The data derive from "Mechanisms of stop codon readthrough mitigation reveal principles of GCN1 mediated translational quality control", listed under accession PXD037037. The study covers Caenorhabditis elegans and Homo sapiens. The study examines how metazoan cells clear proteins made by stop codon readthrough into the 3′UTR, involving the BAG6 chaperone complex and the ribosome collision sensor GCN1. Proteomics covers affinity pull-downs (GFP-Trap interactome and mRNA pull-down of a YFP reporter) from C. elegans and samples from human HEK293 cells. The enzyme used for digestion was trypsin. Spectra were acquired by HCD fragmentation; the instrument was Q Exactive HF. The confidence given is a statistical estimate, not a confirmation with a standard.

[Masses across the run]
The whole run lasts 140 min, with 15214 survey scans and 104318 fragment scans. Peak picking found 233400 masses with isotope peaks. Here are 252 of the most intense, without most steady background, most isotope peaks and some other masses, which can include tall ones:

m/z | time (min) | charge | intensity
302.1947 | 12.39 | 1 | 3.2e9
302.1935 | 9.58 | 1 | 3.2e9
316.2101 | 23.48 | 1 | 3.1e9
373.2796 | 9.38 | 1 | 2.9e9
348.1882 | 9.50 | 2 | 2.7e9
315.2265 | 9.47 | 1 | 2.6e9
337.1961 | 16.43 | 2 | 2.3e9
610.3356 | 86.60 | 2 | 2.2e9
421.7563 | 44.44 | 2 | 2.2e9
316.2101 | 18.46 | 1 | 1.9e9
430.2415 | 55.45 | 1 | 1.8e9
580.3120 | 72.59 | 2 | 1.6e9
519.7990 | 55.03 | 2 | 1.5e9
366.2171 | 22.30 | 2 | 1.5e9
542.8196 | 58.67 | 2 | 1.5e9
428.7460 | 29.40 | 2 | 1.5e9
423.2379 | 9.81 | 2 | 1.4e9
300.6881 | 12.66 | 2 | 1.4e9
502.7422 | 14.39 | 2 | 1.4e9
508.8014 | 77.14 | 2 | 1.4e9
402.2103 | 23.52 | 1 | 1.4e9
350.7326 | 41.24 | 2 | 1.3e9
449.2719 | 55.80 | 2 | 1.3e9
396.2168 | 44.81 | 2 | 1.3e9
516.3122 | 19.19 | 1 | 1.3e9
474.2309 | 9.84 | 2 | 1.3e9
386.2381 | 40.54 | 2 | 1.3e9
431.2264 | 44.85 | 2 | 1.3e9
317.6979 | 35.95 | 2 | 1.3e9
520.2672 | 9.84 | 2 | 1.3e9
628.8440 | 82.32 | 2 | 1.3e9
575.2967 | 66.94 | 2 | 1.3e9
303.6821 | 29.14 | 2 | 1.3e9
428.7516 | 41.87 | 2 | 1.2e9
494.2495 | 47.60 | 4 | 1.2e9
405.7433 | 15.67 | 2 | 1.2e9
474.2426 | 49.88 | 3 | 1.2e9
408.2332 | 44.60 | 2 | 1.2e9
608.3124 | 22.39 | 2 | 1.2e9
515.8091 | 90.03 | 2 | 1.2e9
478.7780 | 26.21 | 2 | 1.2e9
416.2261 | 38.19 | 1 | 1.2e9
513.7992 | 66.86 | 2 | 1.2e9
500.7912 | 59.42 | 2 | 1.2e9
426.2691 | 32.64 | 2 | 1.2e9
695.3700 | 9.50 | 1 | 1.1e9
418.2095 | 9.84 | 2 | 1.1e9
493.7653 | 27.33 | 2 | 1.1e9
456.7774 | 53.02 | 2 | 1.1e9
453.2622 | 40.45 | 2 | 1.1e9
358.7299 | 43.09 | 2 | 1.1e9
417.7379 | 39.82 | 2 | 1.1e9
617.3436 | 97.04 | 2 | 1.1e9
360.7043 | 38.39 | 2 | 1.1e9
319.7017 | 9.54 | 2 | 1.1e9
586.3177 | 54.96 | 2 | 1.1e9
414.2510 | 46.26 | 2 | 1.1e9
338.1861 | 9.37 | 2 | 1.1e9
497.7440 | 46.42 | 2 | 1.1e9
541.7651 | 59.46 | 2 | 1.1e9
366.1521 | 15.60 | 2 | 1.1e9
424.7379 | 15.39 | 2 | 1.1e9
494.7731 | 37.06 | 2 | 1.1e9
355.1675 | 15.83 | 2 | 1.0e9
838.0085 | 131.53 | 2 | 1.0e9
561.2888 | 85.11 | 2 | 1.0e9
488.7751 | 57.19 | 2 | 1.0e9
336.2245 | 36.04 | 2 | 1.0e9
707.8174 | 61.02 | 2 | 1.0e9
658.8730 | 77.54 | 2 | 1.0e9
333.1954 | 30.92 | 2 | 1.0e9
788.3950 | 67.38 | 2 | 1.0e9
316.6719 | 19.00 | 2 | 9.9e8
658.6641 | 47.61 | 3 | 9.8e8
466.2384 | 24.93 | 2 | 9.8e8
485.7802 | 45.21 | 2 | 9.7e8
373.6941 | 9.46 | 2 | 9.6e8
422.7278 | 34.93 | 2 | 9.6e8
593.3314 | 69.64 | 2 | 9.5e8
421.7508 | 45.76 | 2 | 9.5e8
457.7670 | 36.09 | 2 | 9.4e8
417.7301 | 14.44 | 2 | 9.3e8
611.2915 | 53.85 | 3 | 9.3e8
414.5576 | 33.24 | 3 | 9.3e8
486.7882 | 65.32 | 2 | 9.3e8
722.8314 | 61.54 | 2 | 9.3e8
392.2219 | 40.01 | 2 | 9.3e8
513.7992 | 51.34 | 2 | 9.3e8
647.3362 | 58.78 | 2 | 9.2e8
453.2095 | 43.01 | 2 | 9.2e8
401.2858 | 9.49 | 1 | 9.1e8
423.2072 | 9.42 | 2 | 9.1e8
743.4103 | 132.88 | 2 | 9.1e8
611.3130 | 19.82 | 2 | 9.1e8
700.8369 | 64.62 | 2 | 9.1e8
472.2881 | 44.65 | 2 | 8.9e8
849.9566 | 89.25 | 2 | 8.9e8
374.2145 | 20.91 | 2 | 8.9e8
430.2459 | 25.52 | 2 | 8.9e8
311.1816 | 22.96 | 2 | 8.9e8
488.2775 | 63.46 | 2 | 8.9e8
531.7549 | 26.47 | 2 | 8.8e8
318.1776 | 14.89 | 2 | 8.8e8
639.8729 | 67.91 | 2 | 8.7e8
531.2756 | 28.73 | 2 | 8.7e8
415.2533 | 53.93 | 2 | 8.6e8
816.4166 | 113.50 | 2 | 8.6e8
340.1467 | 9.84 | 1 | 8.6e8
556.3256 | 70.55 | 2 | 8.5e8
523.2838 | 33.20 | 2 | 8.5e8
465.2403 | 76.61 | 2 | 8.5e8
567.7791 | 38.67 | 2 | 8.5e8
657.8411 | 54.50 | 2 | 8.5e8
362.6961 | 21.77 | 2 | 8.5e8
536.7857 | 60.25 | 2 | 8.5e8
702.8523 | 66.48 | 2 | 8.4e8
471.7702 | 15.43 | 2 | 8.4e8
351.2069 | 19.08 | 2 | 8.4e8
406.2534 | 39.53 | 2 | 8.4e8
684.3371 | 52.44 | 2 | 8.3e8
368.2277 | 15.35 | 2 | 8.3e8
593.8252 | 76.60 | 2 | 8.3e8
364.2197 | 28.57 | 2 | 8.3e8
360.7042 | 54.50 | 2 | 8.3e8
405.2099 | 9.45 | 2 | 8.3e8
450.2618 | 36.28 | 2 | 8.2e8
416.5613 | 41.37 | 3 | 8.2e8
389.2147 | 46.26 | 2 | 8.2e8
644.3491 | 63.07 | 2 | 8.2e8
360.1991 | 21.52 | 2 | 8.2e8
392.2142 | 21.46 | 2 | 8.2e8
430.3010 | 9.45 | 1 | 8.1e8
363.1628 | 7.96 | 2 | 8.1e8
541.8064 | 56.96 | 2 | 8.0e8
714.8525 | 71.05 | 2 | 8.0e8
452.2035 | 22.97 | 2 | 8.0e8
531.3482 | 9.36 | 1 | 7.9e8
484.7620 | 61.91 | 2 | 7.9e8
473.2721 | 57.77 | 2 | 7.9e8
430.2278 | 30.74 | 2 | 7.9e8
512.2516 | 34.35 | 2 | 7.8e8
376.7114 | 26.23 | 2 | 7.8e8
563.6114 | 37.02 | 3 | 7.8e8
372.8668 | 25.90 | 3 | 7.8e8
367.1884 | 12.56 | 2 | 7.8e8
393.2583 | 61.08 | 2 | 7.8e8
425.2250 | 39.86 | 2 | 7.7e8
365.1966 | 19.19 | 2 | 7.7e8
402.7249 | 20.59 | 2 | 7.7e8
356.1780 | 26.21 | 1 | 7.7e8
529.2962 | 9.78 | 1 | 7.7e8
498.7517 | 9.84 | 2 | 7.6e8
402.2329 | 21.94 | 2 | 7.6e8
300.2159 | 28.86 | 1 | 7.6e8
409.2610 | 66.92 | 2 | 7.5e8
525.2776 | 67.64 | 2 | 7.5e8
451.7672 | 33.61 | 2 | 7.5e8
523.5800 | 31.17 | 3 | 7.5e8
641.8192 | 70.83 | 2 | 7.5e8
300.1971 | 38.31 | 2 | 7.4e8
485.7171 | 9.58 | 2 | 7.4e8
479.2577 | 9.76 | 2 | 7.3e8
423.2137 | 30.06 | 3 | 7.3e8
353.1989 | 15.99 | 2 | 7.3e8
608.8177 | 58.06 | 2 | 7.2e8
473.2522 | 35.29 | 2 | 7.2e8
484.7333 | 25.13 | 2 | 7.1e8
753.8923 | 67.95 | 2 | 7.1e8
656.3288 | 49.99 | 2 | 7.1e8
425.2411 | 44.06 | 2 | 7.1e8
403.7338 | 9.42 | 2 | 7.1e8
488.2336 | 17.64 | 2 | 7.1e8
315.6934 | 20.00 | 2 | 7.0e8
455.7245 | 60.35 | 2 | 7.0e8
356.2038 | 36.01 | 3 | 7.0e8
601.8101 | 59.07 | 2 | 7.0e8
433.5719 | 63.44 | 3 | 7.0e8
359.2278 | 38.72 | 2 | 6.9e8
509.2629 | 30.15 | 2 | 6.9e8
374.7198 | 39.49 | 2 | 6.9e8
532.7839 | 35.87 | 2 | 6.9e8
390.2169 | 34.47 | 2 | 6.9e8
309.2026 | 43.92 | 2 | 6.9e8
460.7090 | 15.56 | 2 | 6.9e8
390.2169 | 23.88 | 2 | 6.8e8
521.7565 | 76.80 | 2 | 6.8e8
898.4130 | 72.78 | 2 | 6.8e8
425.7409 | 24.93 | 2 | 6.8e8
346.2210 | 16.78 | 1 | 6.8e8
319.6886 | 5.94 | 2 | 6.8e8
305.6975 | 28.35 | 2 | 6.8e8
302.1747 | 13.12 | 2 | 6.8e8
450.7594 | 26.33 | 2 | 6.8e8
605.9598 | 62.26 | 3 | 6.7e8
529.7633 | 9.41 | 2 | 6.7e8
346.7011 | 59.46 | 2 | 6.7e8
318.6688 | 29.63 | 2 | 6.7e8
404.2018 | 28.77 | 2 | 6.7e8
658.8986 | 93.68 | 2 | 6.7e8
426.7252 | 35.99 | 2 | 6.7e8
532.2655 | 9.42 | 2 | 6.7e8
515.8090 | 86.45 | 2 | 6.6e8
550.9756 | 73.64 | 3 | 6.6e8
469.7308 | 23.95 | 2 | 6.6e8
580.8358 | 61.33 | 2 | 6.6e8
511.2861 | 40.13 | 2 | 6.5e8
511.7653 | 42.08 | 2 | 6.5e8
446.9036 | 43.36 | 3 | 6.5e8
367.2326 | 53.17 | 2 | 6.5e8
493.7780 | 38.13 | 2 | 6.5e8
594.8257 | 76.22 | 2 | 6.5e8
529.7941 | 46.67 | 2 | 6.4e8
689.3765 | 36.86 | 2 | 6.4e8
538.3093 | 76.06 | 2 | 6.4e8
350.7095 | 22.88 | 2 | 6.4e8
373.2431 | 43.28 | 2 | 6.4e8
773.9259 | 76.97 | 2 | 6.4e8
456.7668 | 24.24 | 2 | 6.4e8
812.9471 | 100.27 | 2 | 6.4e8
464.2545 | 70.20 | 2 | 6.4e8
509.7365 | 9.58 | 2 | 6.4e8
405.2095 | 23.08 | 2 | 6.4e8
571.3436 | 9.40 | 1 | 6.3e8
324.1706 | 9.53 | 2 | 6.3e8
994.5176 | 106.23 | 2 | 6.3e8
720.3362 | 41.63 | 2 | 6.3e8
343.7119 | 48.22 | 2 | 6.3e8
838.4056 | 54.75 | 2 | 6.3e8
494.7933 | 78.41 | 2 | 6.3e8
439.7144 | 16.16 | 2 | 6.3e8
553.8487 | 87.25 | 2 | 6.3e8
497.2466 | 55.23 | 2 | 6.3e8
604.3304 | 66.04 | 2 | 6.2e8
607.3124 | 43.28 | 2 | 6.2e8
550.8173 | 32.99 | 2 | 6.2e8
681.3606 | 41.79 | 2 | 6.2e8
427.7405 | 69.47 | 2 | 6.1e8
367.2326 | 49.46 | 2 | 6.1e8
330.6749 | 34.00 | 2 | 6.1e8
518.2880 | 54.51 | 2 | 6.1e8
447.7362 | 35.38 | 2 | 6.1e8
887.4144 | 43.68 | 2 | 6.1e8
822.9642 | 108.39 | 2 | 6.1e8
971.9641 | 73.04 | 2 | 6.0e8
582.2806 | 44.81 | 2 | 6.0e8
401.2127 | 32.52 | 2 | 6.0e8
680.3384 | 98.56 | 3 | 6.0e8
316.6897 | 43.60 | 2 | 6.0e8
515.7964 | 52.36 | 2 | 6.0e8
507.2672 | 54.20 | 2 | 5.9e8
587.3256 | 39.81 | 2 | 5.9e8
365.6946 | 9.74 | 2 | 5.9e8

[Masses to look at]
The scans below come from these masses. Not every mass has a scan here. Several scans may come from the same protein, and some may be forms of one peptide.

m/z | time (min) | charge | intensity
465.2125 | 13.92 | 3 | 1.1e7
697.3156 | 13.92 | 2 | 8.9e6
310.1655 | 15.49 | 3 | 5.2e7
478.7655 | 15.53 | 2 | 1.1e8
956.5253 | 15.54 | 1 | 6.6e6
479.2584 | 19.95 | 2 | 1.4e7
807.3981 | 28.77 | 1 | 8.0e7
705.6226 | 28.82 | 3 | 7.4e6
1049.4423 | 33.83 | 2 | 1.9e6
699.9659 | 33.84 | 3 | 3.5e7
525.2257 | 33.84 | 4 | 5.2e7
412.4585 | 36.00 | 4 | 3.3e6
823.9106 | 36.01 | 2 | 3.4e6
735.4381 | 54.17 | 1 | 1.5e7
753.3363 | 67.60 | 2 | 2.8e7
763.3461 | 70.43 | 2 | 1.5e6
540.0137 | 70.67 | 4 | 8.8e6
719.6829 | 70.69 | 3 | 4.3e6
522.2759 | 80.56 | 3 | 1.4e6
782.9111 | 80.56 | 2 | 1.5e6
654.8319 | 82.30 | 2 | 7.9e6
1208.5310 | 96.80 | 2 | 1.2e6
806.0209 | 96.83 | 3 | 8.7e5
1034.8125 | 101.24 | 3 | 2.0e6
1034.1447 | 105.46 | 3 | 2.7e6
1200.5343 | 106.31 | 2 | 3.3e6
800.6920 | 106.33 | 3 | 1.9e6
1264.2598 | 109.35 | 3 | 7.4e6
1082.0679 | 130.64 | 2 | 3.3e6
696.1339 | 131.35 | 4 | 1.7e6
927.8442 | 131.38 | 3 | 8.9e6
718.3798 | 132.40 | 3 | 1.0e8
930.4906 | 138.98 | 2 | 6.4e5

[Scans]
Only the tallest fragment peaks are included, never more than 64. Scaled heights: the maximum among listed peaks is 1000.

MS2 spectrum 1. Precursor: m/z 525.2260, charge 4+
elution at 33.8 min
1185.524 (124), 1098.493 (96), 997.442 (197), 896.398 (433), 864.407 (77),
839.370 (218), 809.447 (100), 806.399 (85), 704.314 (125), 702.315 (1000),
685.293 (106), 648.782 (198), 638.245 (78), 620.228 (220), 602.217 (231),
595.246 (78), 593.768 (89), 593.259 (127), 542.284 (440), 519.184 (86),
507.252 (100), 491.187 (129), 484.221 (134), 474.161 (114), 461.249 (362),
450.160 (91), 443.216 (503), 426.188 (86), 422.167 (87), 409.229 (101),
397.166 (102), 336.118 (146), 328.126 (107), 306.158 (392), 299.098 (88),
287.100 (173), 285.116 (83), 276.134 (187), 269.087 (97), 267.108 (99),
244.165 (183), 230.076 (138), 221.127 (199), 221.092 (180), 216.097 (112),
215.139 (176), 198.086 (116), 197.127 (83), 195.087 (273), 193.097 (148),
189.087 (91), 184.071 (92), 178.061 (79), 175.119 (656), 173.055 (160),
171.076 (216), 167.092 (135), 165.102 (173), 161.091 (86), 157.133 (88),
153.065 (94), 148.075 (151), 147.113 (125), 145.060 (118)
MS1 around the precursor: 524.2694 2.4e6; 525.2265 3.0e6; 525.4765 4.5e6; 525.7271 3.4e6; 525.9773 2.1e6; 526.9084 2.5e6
Matches:
- YGDGGSTFQSTTGHC[Carbamidomethyl]VHMR [near certain]
Interpreted peaks: 175.119 = y1 | 306.158 = y2 | 443.216 = y3 | 542.284 = y4 | 702.315 = y5 | 839.370 = y6 | 896.398 = y7 | 997.442 = y8 | 1098.493 = y9 | 1185.524 = y10 | 593.259 = y10^2 | 221.092 = b2 | 336.118 = b3 | 450.160 = b5 | 638.245 = b7 | 426.188 = y3-NH3 | 685.293 = y5-NH3 | 648.782 = y11-NH3^2 | 519.184 = b6-H2O | 620.228 = b7-H2O | 193.097 = a2 | 422.167 = a5 | 145.060 = int(GS) | 161.091 = int(ST-CO) | 167.092 = int(GH-CO) | 171.076 = int(ST-H2O) | 173.055 = int(GD) | 189.087 = int(ST) | 195.087 = int(GH) | 198.086 = int(QS-H2O) | 216.097 = int(QS) | 230.076 = int(GDG) | 276.134 = int(FQ) | 287.100 = int(GDGG) | 397.166 = int(HC[Carbamidomethyl]V)

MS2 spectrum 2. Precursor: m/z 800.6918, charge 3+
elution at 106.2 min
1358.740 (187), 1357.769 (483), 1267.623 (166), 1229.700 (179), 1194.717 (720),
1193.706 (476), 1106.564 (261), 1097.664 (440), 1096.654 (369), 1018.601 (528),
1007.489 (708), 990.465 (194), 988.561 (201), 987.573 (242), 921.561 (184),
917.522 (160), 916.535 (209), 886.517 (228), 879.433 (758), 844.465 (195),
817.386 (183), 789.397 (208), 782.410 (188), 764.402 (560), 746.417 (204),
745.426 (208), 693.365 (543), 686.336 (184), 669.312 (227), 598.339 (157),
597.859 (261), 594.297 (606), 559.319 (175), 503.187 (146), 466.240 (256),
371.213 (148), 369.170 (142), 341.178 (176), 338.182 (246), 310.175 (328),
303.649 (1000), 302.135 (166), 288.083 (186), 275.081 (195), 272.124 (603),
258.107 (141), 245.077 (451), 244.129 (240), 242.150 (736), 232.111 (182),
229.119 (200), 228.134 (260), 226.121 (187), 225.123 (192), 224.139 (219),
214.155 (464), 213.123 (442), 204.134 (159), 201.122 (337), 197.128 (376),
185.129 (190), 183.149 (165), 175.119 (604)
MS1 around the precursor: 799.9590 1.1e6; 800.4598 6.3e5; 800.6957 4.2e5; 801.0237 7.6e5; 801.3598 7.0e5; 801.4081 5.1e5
Matches:
- DGVLTEAMMDAC[Carbamidomethyl]VQDAVQQYR [near certain]
Interpreted peaks: 175.119 = y1 | 338.182 = y2 | 466.240 = y3 | 594.297 = y4 | 693.365 = y5 | 764.402 = y6 | 879.433 = y7 | 1007.489 = y8 | 1106.564 = y9 | 669.312 = y11^2 | 272.124 = b3 | 686.336 = b7 | 817.386 = b8 | 990.465 = y8-NH3 | 244.129 = a3 | 302.135 = int(TEA) | 503.187 = int(C[Carbamidomethyl]VQD)

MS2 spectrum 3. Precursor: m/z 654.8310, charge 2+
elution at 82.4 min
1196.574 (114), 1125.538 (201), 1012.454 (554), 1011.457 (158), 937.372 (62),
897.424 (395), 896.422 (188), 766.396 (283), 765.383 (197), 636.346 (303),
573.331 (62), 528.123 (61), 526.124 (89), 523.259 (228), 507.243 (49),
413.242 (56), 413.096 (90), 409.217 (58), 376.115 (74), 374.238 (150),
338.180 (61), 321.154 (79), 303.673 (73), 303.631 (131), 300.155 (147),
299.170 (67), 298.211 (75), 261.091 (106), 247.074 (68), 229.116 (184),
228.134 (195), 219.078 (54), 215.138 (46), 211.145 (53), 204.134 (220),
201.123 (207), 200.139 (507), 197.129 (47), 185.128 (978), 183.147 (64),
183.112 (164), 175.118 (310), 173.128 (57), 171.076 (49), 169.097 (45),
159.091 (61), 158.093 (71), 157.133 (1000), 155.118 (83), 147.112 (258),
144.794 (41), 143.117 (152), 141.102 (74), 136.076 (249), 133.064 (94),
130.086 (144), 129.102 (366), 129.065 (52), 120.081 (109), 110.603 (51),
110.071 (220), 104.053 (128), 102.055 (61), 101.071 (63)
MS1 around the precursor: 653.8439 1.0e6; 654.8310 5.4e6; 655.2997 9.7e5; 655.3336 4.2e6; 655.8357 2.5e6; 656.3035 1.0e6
Matches:
- LALDMEINAYR [near certain]
Interpreted peaks: 175.118 = y1 | 338.180 = y2 | 409.217 = y3 | 523.259 = y4 | 636.346 = y5 | 765.383 = y6 | 896.422 = y7 | 1011.457 = y8 | 185.128 = b2 | 298.211 = b3 | 413.242 = b4 | 158.093 = y1-NH3 | 321.154 = y2-NH3 | 157.133 = a2 | 299.170 = int(INA) | 300.155 = int(ALD) | 376.115 = int(DME) | 102.055 = immonium E | 104.053 = immonium M | 136.076 = immonium Y

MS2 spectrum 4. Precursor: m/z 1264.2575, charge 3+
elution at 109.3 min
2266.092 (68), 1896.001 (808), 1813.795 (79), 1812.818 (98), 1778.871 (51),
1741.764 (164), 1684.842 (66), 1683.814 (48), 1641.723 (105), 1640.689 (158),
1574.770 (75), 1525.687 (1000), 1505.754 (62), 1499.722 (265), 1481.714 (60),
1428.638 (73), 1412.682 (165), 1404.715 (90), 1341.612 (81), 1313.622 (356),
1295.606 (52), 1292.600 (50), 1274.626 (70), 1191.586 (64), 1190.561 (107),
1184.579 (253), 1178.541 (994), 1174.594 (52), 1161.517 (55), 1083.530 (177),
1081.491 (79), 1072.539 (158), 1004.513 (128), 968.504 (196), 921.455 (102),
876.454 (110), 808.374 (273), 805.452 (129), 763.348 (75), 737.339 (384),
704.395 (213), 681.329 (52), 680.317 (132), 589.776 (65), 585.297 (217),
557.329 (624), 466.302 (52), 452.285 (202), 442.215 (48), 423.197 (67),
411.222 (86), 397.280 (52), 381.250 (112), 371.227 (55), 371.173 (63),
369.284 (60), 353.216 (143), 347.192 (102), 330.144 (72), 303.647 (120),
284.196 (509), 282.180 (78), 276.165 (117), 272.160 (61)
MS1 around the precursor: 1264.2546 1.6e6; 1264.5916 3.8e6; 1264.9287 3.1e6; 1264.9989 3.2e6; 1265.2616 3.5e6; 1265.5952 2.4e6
Matches:
- GVEHPLSGVQGETLTSWSLATDPSYPC[Carbamidomethyl]LAGPC[Carbamidomethyl]TFR [near certain]
Interpreted peaks: 680.317 = y5 | 737.339 = y6 | 808.374 = y7 | 921.455 = y8 | 1081.491 = y9 | 1178.541 = y10 | 589.776 = y10^2 | 1341.612 = y11 | 1428.638 = y12 | 1525.687 = y13 | 763.348 = y13^2 | 1741.764 = y15 | 423.197 = b4 | 876.454 = b9 | 1004.513 = b10 | 1404.715 = b14 | 1505.754 = b15 | 1778.871 = b17 | 2266.092 = b22 | 1161.517 = y10-NH3 | 1292.600 = y23-NH3^2 | 1574.770 = b16-H2O | 272.160 = int(SLA) | 371.173 = int(PC[Carbamidomethyl]L)

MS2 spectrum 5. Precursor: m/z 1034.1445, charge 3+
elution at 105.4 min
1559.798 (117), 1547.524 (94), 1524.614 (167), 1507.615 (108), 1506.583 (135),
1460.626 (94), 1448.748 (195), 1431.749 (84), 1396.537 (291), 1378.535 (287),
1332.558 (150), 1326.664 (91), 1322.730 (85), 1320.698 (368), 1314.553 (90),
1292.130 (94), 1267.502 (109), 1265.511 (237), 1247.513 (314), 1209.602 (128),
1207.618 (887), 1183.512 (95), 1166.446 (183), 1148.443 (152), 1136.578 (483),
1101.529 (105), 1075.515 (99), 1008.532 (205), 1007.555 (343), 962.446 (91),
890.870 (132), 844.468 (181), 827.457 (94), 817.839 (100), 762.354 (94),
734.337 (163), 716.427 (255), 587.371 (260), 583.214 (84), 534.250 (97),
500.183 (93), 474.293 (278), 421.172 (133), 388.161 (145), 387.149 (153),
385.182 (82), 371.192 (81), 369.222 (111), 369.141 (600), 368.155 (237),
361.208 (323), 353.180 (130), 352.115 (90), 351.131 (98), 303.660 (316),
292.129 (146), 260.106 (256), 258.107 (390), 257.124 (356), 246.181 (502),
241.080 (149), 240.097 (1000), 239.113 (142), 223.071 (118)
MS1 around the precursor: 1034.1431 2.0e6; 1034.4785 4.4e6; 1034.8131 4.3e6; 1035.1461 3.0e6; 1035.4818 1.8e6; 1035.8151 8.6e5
Matches:
- EQEMTEM[Oxidation]RDVMQQQLAEYQELLDVK [near certain]
Interpreted peaks: 246.181 = y2 | 361.208 = y3 | 474.293 = y4 | 587.371 = y5 | 716.427 = y6 | 844.468 = y7 | 1007.555 = y8 | 1136.578 = y9 | 1207.618 = y10 | 1320.698 = y11 | 1448.748 = y12 | 1292.130 = y21^2 | 258.107 = b2 | 387.149 = b3 | 1166.446 = b9 | 1265.511 = b10 | 1396.537 = b11 | 1524.614 = b12 | 890.870 = b14^2 | 827.457 = y7-NH3 | 1431.749 = y12-NH3 | 1559.798 = y13-NH3 | 240.097 = b2-H2O | 241.080 = b2-NH3 | 369.141 = b3-H2O | 500.183 = b4-H2O | 1148.443 = b9-H2O | 1247.513 = b10-H2O | 1332.558 = b11-CH4SO | 1378.535 = b11-H2O | 1506.583 = b12-H2O | 817.839 = b13-H2O^2 | 257.124 = int(QQ) | 260.106 = int(MQ) | 292.129 = int(YQ) | 353.180 = int(QEL-H2O) | 371.192 = int(QEL) | 385.182 = int(QQQ) | 388.161 = int(MQQ) | 421.172 = int(EYQ)

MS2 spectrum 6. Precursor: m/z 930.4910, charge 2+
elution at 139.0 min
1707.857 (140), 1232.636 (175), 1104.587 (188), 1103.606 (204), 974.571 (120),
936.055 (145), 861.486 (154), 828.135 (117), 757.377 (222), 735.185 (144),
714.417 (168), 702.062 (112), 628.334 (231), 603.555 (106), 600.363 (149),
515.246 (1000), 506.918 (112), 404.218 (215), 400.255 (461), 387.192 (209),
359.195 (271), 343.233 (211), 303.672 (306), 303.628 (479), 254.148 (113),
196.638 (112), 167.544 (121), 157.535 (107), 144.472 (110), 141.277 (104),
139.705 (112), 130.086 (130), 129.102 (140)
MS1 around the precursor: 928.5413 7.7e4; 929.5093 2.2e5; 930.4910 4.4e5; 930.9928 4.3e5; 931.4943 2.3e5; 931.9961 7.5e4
Matches:
- IDALNTEELRTLC[Carbamidomethyl]RR [very likely]
Interpreted peaks: 861.486 = y6 | 974.571 = y7 | 1103.606 = y8 | 1232.636 = y9 | 628.334 = b6 | 757.377 = b7

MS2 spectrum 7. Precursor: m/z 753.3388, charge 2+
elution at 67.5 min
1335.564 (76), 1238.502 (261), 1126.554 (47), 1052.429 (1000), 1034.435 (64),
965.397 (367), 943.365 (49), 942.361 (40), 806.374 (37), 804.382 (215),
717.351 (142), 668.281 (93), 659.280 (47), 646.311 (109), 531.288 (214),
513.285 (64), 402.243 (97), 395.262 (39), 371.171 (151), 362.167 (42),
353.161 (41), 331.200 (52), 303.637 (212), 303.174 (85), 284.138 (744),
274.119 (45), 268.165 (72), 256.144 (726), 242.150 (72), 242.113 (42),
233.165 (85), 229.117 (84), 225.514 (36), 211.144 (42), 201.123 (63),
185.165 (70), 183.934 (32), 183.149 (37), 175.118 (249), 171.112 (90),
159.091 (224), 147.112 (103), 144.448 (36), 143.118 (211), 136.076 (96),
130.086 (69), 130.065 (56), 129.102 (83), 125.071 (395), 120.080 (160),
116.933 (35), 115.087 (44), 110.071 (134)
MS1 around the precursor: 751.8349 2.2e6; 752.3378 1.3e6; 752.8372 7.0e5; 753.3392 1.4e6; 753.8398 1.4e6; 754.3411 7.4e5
Matches: no reliable match

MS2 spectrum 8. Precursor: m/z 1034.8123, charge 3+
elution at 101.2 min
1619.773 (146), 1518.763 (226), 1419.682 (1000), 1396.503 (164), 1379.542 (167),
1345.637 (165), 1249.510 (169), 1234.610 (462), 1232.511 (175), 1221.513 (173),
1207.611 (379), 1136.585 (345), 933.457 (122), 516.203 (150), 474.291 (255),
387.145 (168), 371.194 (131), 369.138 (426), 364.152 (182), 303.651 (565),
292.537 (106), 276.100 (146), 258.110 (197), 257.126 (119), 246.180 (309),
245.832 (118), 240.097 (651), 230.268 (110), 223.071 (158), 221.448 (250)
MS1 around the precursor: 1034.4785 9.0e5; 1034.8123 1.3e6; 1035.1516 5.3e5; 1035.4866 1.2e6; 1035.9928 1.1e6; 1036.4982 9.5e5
Matches:
- EQEMTEMRDVM[Oxidation]QQQLAEYQELLDVK selected as M+2 [very likely]
Interpreted peaks: 246.180 = y2 | 474.291 = y4 | 1136.585 = y9 | 1207.611 = y10 | 258.110 = b2 | 387.145 = b3 | 1249.510 = b10 | 240.097 = b2-H2O | 369.138 = b3-H2O | 1379.542 = b11-NH3 | 1221.513 = a10 | 276.100 = int(M[Oxidation]Q)

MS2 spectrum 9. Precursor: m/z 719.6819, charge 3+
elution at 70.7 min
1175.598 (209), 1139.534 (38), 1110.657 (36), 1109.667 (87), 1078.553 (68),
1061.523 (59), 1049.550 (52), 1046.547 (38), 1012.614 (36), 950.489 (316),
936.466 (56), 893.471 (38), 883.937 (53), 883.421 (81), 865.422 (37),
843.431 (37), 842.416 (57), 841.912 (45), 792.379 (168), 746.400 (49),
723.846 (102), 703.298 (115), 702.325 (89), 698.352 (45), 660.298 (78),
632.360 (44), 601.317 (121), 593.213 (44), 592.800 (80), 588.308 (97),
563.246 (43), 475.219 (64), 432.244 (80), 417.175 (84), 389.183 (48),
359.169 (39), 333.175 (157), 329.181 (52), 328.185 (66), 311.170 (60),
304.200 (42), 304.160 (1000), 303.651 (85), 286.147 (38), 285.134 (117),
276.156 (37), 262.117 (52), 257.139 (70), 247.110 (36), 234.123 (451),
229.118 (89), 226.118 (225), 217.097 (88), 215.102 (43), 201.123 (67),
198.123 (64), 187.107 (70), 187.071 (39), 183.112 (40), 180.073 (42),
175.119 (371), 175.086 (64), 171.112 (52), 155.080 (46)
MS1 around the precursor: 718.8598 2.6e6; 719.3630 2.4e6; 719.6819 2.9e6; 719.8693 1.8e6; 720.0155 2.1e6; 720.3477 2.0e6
Matches:
- IDVM[Oxidation]VHFDLPQQEERER [near certain]
Interpreted peaks: 175.119 = y1 | 304.160 = y2 | 592.800 = y9^2 | 723.846 = y11^2 | 792.379 = y12^2 | 841.912 = y13^2 | 229.118 = b2 | 328.185 = b3 | 475.219 = b4 | 286.147 = y2-H2O | 201.123 = a2 | 698.352 = parent-CH4SO^3 | 842.416 = y13^2 iso1
Likely also present: NFPQGFNTVVGEK/2 at m/z 718.86, with 262.117 = b2 | 276.156 = y2 | 333.175 = y3 | 359.169 = b3 | 432.244 = y4 | 632.360 = y6 | 746.400 = y7 | 893.471 = y8 | 950.489 = y9 | 1078.553 = y10 | 1175.598 = y11

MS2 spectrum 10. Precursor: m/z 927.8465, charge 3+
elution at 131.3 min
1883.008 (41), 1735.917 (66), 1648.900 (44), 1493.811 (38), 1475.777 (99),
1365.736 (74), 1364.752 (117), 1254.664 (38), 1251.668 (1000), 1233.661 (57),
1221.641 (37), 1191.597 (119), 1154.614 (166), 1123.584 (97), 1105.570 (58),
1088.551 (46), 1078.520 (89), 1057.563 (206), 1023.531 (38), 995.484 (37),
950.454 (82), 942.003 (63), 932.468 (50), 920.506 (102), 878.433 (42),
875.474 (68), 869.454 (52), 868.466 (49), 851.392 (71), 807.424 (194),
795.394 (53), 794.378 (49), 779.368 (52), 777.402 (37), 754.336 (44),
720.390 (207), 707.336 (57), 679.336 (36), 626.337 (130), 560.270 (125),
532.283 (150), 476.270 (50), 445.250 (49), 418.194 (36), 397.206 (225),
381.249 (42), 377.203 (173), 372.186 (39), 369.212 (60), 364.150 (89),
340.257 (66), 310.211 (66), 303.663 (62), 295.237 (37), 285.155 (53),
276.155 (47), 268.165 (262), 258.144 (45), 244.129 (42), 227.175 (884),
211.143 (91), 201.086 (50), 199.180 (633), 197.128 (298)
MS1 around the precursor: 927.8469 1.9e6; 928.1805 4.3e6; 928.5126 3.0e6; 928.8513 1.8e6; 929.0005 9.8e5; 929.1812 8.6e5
Matches:
- LLLPVAEYFSGVQLPPHLSPFVTEK [near certain]
Interpreted peaks: 276.155 = y2 | 377.203 = y3 | 476.270 = y4 | 720.390 = y6 | 807.424 = y7 | 920.506 = y8 | 1057.563 = y9 | 1154.614 = y10 | 1251.668 = y11 | 626.337 = y11^2 | 1364.752 = y12 | 1648.900 = y15 | 1735.917 = y16 | 868.466 = y16^2 | 1883.008 = y17 | 942.003 = y17^2 | 1023.531 = y18^2 | 1123.584 = y20^2 | 1221.641 = y22^2 | 227.175 = b2 | 340.257 = b3 | 258.144 = y2-H2O | 303.663 = y5-NH3^2 | 1233.661 = y11-H2O | 1475.777 = y13-NH3 | 199.180 = a2 | 197.128 = int(PV) | 201.086 = int(AE) | 211.143 = int(LP) | 244.129 = int(SGV) | 268.165 = int(PVA) | 285.155 = int(GVQ) | 310.211 = int(LPV) | 364.150 = int(AEY) | 372.186 = int(SGVQ) | 381.249 = int(LPVA) | 397.206 = int(PVAE) | 532.283 = int(PPHLS) | 560.270 = int(PVAEY) | 707.336 = int(PVAEYF)

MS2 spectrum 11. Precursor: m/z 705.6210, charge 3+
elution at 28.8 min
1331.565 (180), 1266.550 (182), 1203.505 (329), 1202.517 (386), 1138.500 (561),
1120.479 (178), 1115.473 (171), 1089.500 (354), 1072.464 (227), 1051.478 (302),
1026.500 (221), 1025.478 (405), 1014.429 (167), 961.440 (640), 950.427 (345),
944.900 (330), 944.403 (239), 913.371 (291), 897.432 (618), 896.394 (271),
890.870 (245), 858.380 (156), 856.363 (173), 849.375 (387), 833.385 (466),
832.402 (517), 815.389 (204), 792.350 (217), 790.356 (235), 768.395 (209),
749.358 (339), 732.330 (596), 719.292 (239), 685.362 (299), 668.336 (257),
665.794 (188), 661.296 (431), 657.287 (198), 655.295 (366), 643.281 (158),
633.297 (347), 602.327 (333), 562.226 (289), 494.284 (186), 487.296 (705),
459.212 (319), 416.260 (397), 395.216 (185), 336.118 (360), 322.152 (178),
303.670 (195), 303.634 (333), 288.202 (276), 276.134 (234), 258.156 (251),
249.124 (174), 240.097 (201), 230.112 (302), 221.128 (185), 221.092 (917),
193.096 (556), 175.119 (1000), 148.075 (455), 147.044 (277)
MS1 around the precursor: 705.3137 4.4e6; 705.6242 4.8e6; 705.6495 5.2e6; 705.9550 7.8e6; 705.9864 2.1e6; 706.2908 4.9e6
Matches: unassigned

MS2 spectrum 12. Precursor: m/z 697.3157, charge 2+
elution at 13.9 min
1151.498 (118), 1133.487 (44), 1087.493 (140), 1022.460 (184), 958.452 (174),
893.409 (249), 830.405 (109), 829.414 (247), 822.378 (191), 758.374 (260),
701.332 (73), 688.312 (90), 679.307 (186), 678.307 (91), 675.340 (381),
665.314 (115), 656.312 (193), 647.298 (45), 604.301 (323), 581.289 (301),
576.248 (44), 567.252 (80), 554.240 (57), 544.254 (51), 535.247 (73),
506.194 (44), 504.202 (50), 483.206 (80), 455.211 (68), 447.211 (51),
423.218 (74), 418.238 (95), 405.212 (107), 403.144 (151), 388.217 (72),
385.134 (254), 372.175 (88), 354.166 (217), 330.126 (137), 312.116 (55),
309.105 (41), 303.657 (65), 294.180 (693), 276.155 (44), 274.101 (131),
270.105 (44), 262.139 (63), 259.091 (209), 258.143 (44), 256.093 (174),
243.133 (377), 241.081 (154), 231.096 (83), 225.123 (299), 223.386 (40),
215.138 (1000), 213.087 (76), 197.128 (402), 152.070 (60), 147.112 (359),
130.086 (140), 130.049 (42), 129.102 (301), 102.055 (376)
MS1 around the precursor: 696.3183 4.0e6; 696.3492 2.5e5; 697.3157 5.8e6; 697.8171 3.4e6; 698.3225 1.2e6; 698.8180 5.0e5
Matches:
- ELEEAM[Oxidation]AGERDK [near certain]
Interpreted peaks: 147.112 = y1 | 262.139 = y2 | 418.238 = y3 | 604.301 = y5 | 675.340 = y6 | 822.378 = y7 | 893.409 = y8 | 447.211 = y8^2 | 1022.460 = y9 | 1151.498 = y10 | 576.248 = y10^2 | 243.133 = b2 | 372.175 = b3 | 129.102 = y1-H2O | 130.086 = y1-NH3 | 758.374 = y7-CH4SO | 829.414 = y8-CH4SO | 958.452 = y9-CH4SO | 1087.493 = y10-CH4SO | 1133.487 = y10-H2O | 544.254 = y10-CH4SO^2 | 567.252 = y10-H2O^2 | 225.123 = b2-H2O | 354.166 = b3-H2O | 483.206 = b4-H2O | 554.240 = b5-H2O | 102.055 = a1 | 215.138 = a2 | 665.314 = parent-CH4SO^2 | 688.312 = parent-H2O^2 | 231.096 = int(EE-CO) | 241.081 = int(EE-H2O) | 259.091 = int(EE) | 312.116 = int(EEA-H2O) | 330.126 = int(EEA)

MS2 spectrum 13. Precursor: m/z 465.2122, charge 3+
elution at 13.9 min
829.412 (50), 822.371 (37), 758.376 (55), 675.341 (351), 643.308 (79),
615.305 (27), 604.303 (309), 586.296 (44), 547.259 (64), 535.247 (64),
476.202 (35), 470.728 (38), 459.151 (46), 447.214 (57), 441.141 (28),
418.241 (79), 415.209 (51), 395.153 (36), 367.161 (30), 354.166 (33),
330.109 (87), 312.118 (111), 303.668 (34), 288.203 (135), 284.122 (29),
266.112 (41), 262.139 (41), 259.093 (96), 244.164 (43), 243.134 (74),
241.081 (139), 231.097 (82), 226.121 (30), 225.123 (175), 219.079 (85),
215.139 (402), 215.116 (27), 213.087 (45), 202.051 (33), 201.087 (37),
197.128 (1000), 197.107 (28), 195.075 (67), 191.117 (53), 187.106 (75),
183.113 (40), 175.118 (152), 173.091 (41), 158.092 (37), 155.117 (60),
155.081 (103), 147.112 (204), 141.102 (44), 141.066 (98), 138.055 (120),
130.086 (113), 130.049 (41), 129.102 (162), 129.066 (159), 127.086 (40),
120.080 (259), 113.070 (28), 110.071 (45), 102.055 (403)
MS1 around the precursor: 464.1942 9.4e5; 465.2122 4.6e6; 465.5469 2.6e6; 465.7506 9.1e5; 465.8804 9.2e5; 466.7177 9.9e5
The same neutral mass as scan 12, in a different charge state and at about the same time. Shared peaks include that scan's b2, y1, y2, y3, y5, y6, y7 and y8^2.
Matches:
- ELEEAM[Oxidation]AGERDK [near certain]
Interpreted peaks: 147.112 = y1 | 262.139 = y2 | 418.241 = y3 | 604.303 = y5 | 675.341 = y6 | 822.371 = y7 | 447.214 = y8^2 | 243.134 = b2 | 129.102 = y1-H2O | 130.086 = y1-NH3 | 586.296 = y5-H2O | 758.376 = y7-CH4SO | 829.412 = y8-CH4SO | 415.209 = y8-CH4SO^2 | 225.123 = b2-H2O | 354.166 = b3-H2O | 102.055 = a1 | 215.139 = a2

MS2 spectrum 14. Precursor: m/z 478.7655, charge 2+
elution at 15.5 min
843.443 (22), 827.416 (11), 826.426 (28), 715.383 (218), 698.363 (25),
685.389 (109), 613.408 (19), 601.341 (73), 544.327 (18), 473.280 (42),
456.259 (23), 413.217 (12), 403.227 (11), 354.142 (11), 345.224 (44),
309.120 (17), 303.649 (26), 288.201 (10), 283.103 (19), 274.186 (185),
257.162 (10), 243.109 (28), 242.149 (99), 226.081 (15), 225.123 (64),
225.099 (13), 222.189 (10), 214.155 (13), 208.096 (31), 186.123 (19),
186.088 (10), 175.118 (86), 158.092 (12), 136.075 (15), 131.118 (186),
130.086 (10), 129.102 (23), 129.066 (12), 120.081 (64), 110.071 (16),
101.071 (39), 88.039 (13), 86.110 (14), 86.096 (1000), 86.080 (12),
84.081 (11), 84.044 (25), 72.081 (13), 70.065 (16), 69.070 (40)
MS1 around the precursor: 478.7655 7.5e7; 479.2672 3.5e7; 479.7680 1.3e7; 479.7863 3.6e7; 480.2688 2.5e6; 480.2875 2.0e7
Matches:
- IQNGAQGIR [near certain]
Interpreted peaks: 175.118 = y1 | 288.201 = y2 | 345.224 = y3 | 473.280 = y4 | 544.327 = y5 | 601.341 = y6 | 715.383 = y7 | 843.443 = y8 | 242.149 = b2 | 413.217 = b4 | 158.092 = y1-NH3 | 456.259 = y4-NH3 | 698.363 = y7-NH3 | 826.426 = y8-NH3 | 225.123 = b2-NH3 | 214.155 = a2 | 129.066 = int(GA) | 186.088 = int(QG) | 243.109 = int(QN) | 84.044 = immonium Q-NH3 | 86.096 = immonium L/I | 101.071 = immonium Q

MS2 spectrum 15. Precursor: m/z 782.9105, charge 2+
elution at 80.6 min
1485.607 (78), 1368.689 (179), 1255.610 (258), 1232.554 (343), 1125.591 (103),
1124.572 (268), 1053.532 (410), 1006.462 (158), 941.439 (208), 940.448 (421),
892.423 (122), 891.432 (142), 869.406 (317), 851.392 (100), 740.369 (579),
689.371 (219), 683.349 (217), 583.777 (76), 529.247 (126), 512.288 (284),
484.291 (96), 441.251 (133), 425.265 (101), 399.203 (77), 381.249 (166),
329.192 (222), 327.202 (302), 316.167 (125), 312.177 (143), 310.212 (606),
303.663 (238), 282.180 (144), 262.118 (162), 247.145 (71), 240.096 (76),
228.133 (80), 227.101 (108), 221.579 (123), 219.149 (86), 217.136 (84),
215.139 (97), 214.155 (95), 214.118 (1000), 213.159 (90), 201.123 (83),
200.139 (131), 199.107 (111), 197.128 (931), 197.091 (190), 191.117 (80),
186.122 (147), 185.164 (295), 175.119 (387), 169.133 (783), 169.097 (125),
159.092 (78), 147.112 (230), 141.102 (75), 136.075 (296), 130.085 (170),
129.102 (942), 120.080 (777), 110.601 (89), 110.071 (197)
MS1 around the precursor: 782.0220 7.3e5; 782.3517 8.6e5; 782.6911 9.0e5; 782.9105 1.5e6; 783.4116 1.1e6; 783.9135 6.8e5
Matches:
- PVLMALAEGPGAEGPR [near certain]
Interpreted peaks: 175.119 = y1 | 329.192 = y3 | 683.349 = y7 | 740.369 = y8 | 869.406 = y9 | 940.448 = y10 | 1053.532 = y11 | 1124.572 = y12 | 1255.610 = y13 | 1368.689 = y14 | 197.128 = b2 | 310.212 = b3 | 441.251 = b4 | 512.288 = b5 | 851.392 = y9-H2O | 169.133 = a2 | 484.291 = a5 | 185.164 = int(VL-CO) | 213.159 = int(VL) | 316.167 = int(LMA)

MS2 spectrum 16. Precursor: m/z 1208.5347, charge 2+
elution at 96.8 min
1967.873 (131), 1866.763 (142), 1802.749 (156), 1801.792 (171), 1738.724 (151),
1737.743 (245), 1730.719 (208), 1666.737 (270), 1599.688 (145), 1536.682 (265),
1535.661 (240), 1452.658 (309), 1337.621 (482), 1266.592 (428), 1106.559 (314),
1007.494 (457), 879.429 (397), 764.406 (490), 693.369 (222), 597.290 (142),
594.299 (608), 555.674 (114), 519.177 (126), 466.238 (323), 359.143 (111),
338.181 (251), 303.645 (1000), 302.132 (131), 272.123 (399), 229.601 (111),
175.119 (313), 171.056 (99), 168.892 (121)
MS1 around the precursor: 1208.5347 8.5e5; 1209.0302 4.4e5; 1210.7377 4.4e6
Against scan 2, this peptide measures about 16.00 Da heavier. Shared peaks include that scan's y2, y3, y4, y5, y6, y7, y8 and y9.
Matches:
- DGVLTEAMM[Oxidation]DAC[Carbamidomethyl]VQDAVQQYR [very likely]
Interpreted peaks: 175.119 = y1 | 338.181 = y2 | 466.238 = y3 | 594.299 = y4 | 693.369 = y5 | 764.406 = y6 | 879.429 = y7 | 1007.494 = y8 | 1106.559 = y9 | 1266.592 = y10 | 1337.621 = y11 | 1452.658 = y12 | 1599.688 = y13 | 1730.719 = y14 | 1801.792 = y15 | 272.123 = b3 | 1666.737 = y14-CH4SO | 597.290 = b6-H2O | 302.132 = int(TEA)

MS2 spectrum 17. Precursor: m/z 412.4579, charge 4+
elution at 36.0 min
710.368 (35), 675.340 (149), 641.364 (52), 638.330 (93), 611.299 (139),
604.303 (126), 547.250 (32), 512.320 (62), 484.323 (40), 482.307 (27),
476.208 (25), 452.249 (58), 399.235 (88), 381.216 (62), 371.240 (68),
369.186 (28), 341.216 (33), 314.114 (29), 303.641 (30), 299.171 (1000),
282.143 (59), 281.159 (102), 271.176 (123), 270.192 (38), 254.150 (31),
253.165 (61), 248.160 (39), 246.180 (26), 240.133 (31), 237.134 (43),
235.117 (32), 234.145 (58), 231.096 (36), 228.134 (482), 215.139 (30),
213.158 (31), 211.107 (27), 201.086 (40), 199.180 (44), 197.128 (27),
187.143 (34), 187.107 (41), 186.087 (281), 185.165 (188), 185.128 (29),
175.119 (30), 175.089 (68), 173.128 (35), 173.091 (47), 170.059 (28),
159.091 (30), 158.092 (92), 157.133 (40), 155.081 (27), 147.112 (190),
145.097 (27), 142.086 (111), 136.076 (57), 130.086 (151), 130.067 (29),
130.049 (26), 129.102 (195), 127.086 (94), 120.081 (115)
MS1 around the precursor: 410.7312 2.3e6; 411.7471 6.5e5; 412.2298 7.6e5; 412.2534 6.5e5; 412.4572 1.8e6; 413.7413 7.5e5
Compared with scan 12, this peptide measures about 253.19 Da heavier. Recurring here: scan 12's y1, y5 and y6.
Matches:
- IRELEEAMAGERDK [near certain]
Interpreted peaks: 147.112 = y1 | 604.303 = y5 | 675.340 = y6 | 270.192 = b2 | 399.235 = b3 | 512.320 = b4 | 641.364 = b5 | 129.102 = y1-H2O | 130.086 = y1-NH3 | 253.165 = b2-NH3 | 127.086 = b2-NH3^2 | 371.240 = a3 | 484.323 = a4

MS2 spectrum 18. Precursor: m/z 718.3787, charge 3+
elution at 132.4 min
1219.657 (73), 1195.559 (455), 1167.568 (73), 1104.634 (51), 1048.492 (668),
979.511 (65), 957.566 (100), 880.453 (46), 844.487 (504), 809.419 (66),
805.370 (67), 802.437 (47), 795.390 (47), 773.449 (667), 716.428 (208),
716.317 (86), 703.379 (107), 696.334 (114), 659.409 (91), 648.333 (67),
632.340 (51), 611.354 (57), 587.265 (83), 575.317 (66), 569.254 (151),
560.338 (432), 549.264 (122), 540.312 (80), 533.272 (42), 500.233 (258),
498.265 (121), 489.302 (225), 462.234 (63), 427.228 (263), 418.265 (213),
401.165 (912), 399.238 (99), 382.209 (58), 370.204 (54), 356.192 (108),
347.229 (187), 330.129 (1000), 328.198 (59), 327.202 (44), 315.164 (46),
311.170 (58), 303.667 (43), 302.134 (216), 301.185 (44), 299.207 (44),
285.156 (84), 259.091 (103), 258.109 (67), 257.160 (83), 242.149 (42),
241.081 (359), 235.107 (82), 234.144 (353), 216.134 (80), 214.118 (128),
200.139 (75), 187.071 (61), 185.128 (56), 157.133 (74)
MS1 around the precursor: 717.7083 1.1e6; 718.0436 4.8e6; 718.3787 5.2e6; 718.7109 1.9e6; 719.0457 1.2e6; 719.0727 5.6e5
Matches: none found

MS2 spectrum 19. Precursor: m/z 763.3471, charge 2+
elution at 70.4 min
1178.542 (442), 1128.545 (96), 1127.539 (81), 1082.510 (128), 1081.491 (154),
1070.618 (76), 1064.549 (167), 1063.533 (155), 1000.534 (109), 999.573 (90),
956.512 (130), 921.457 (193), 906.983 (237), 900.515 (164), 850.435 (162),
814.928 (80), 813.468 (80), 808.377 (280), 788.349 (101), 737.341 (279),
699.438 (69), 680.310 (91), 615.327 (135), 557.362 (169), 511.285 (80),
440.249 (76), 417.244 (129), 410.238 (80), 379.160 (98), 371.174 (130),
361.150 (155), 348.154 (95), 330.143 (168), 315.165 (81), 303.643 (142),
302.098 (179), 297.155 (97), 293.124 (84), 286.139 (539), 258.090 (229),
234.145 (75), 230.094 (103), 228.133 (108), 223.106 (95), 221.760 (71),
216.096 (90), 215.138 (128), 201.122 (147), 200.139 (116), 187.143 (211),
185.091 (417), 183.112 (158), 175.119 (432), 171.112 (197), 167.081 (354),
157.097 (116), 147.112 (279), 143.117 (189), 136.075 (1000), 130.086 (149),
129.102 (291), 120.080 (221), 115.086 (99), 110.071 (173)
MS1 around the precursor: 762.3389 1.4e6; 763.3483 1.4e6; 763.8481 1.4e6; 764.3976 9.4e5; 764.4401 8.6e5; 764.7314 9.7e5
Relative to scan 4, this peptide measures about 2265.07 Da lighter. Recurring here: that scan's y5, y6, y7, y8, y9 and y10.
Matches:
- PSYPC[Carbamidomethyl]LAGPC[Carbamidomethyl]TFR [near certain]
Interpreted peaks: 175.119 = y1 | 680.310 = y5 | 737.341 = y6 | 808.377 = y7 | 921.457 = y8 | 1081.491 = y9 | 1178.542 = y10 | 185.091 = b2 | 348.154 = b3 | 167.081 = b2-H2O | 330.143 = b3-H2O | 157.097 = a2 | 371.174 = int(PC[Carbamidomethyl]L) | 120.080 = immonium F | 136.075 = immonium Y

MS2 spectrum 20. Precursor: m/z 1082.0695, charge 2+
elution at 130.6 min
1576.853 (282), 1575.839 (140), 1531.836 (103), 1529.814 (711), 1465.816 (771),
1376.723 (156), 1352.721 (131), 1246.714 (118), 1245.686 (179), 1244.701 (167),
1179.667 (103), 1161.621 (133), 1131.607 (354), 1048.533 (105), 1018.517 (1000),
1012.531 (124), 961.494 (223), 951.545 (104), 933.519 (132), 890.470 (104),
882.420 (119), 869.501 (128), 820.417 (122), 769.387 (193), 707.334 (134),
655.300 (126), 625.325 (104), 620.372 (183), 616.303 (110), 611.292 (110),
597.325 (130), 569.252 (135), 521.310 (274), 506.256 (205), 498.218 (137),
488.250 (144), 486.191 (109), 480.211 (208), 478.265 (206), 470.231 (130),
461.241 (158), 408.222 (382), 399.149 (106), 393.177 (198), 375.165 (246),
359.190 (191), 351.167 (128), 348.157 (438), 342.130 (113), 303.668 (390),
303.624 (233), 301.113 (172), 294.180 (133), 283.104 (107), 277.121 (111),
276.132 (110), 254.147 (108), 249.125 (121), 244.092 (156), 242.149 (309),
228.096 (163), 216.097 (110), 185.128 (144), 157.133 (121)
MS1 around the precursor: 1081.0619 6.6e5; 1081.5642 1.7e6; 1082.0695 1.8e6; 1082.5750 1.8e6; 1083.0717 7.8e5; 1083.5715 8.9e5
Matches:
- FSSALQPGTLLDLLQVEGM[Oxidation]K [near certain]
Interpreted peaks: 351.167 = y3 | 480.211 = y4 | 707.334 = y6 | 820.417 = y7 | 933.519 = y8 | 1048.533 = y9 | 1161.621 = y10 | 1529.814 = y14 | 393.177 = b4 | 506.256 = b5 | 277.121 = y2-NH3 | 869.501 = y8-CH4SO | 1465.816 = y14-CH4SO | 375.165 = b4-H2O | 488.250 = b5-H2O | 616.303 = b6-H2O | 478.265 = a5 | 359.190 = int(SSAL) | 597.325 = int(PGTLLD)

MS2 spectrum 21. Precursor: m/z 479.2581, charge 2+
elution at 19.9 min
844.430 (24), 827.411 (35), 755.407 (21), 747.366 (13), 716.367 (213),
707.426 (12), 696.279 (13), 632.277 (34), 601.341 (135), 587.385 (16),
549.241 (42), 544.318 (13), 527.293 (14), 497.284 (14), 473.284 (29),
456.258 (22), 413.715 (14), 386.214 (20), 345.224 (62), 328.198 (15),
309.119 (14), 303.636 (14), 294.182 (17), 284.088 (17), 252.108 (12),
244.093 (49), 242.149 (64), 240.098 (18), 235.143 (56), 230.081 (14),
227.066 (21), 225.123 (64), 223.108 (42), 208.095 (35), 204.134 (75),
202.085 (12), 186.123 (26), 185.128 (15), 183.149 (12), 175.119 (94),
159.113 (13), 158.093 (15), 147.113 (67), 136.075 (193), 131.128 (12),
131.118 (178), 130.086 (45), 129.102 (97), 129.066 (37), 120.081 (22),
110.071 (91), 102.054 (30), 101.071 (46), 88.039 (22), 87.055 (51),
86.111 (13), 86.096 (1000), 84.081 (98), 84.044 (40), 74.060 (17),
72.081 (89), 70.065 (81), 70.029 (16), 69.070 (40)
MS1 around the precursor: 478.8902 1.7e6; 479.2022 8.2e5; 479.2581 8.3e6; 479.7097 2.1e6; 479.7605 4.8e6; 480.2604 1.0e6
Compared with scan 14, this peptide measures about 0.99 Da heavier. The peaks in common include that scan's b2, y1, y3, y4, y5 and y6. Moved by the same mass: scan 14's y7 to 716.367, y8 to 844.430.
Matches:
- IQN[Deamidated]GAQGIR [near certain]
Interpreted peaks: 175.119 = y1 | 345.224 = y3 | 473.284 = y4 | 544.318 = y5 | 601.341 = y6 | 716.367 = y7 | 844.430 = y8 | 242.149 = b2 | 158.093 = y1-NH3 | 328.198 = y3-NH3 | 456.258 = y4-NH3 | 527.293 = y5-NH3 | 225.123 = b2-NH3 | 129.066 = int(GA) | 244.093 = int(QN[Deamidated]) | 84.044 = immonium Q-NH3 | 86.096 = immonium L/I | 101.071 = immonium Q

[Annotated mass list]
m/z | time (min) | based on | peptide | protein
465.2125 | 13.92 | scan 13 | ELEEAM[Oxidation]AGERDK | LMNB2
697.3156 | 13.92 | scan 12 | ELEEAM[Oxidation]AGERDK | LMNB2
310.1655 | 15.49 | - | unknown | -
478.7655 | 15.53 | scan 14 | IQNGAQGIR | HNRNPH1
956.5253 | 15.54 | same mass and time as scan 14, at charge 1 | IQNGAQGIR | HNRNPH1
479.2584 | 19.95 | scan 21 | IQN[Deamidated]GAQGIR | HNRNPH1
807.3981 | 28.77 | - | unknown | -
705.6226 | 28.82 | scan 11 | unknown | -
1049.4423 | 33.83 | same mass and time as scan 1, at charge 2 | YGDGGSTFQSTTGHC[Carbamidomethyl]VHMR | HNRNPH1
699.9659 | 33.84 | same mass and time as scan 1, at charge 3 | YGDGGSTFQSTTGHC[Carbamidomethyl]VHMR | HNRNPH1
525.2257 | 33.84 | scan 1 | YGDGGSTFQSTTGHC[Carbamidomethyl]VHMR | HNRNPH1
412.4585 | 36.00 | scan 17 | IRELEEAMAGERDK | LMNB2
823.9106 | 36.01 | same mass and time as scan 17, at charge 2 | IRELEEAMAGERDK | LMNB2
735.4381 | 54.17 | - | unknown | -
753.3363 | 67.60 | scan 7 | unknown | -
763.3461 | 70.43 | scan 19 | PSYPC[Carbamidomethyl]LAGPC[Carbamidomethyl]TFR | ATAD3B
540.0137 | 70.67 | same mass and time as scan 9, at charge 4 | IDVM[Oxidation]VHFDLPQQEERER | ATAD3B
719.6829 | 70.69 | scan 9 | IDVM[Oxidation]VHFDLPQQEERER | ATAD3B
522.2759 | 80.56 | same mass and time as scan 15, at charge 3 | PVLMALAEGPGAEGPR | TRIM28
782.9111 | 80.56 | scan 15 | PVLMALAEGPGAEGPR | TRIM28
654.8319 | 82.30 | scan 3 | LALDMEINAYR | LMNB2
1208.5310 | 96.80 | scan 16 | DGVLTEAMM[Oxidation]DAC[Carbamidomethyl]VQDAVQQYR | ATAD3B
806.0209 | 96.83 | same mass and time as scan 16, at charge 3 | DGVLTEAMM[Oxidation]DAC[Carbamidomethyl]VQDAVQQYR | ATAD3B
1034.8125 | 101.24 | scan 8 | EQEMTEMRDVM[Oxidation]QQQLAEYQELLDVK selected as M+2 | LMNB2
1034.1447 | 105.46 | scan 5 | EQEMTEM[Oxidation]RDVMQQQLAEYQELLDVK | LMNB2
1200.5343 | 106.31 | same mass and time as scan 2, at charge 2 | DGVLTEAMMDAC[Carbamidomethyl]VQDAVQQYR | ATAD3B
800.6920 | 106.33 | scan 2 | DGVLTEAMMDAC[Carbamidomethyl]VQDAVQQYR | ATAD3B
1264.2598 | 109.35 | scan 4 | GVEHPLSGVQGETLTSWSLATDPSYPC[Carbamidomethyl]LAGPC[Carbamidomethyl]TFR | ATAD3B
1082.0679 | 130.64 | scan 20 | FSSALQPGTLLDLLQVEGM[Oxidation]K | VPS37C
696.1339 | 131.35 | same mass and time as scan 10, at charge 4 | LLLPVAEYFSGVQLPPHLSPFVTEK | PES1
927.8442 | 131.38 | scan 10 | LLLPVAEYFSGVQLPPHLSPFVTEK | PES1
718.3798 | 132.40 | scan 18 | unknown | -
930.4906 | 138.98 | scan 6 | IDALNTEELRTLC[Carbamidomethyl]RR | OXR1

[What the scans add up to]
- Scans 1, 14 and 21: 2 peptides of Heterogeneous nuclear ribonucleoprotein H (HNRNPH1, P31943, Homo sapiens). These scans cover residues 36-44 and 276-294 of its 449 residues.
- Scans 2, 4, 9, 16 and 19: 4 peptides of ATPase family AAA domain-containing protein 3B (ATAD3B, Q5T9A4, Homo sapiens). These scans cover residues 467-483, 546-566 and 580-614 of its 648 residues.
- Scans 3, 5, 8, 12, 13 and 17: 4 peptides of Lamin-B2 (LMNB2, Q03252, Homo sapiens). These scans cover residues 335-348 and 357-392 of its 620 residues.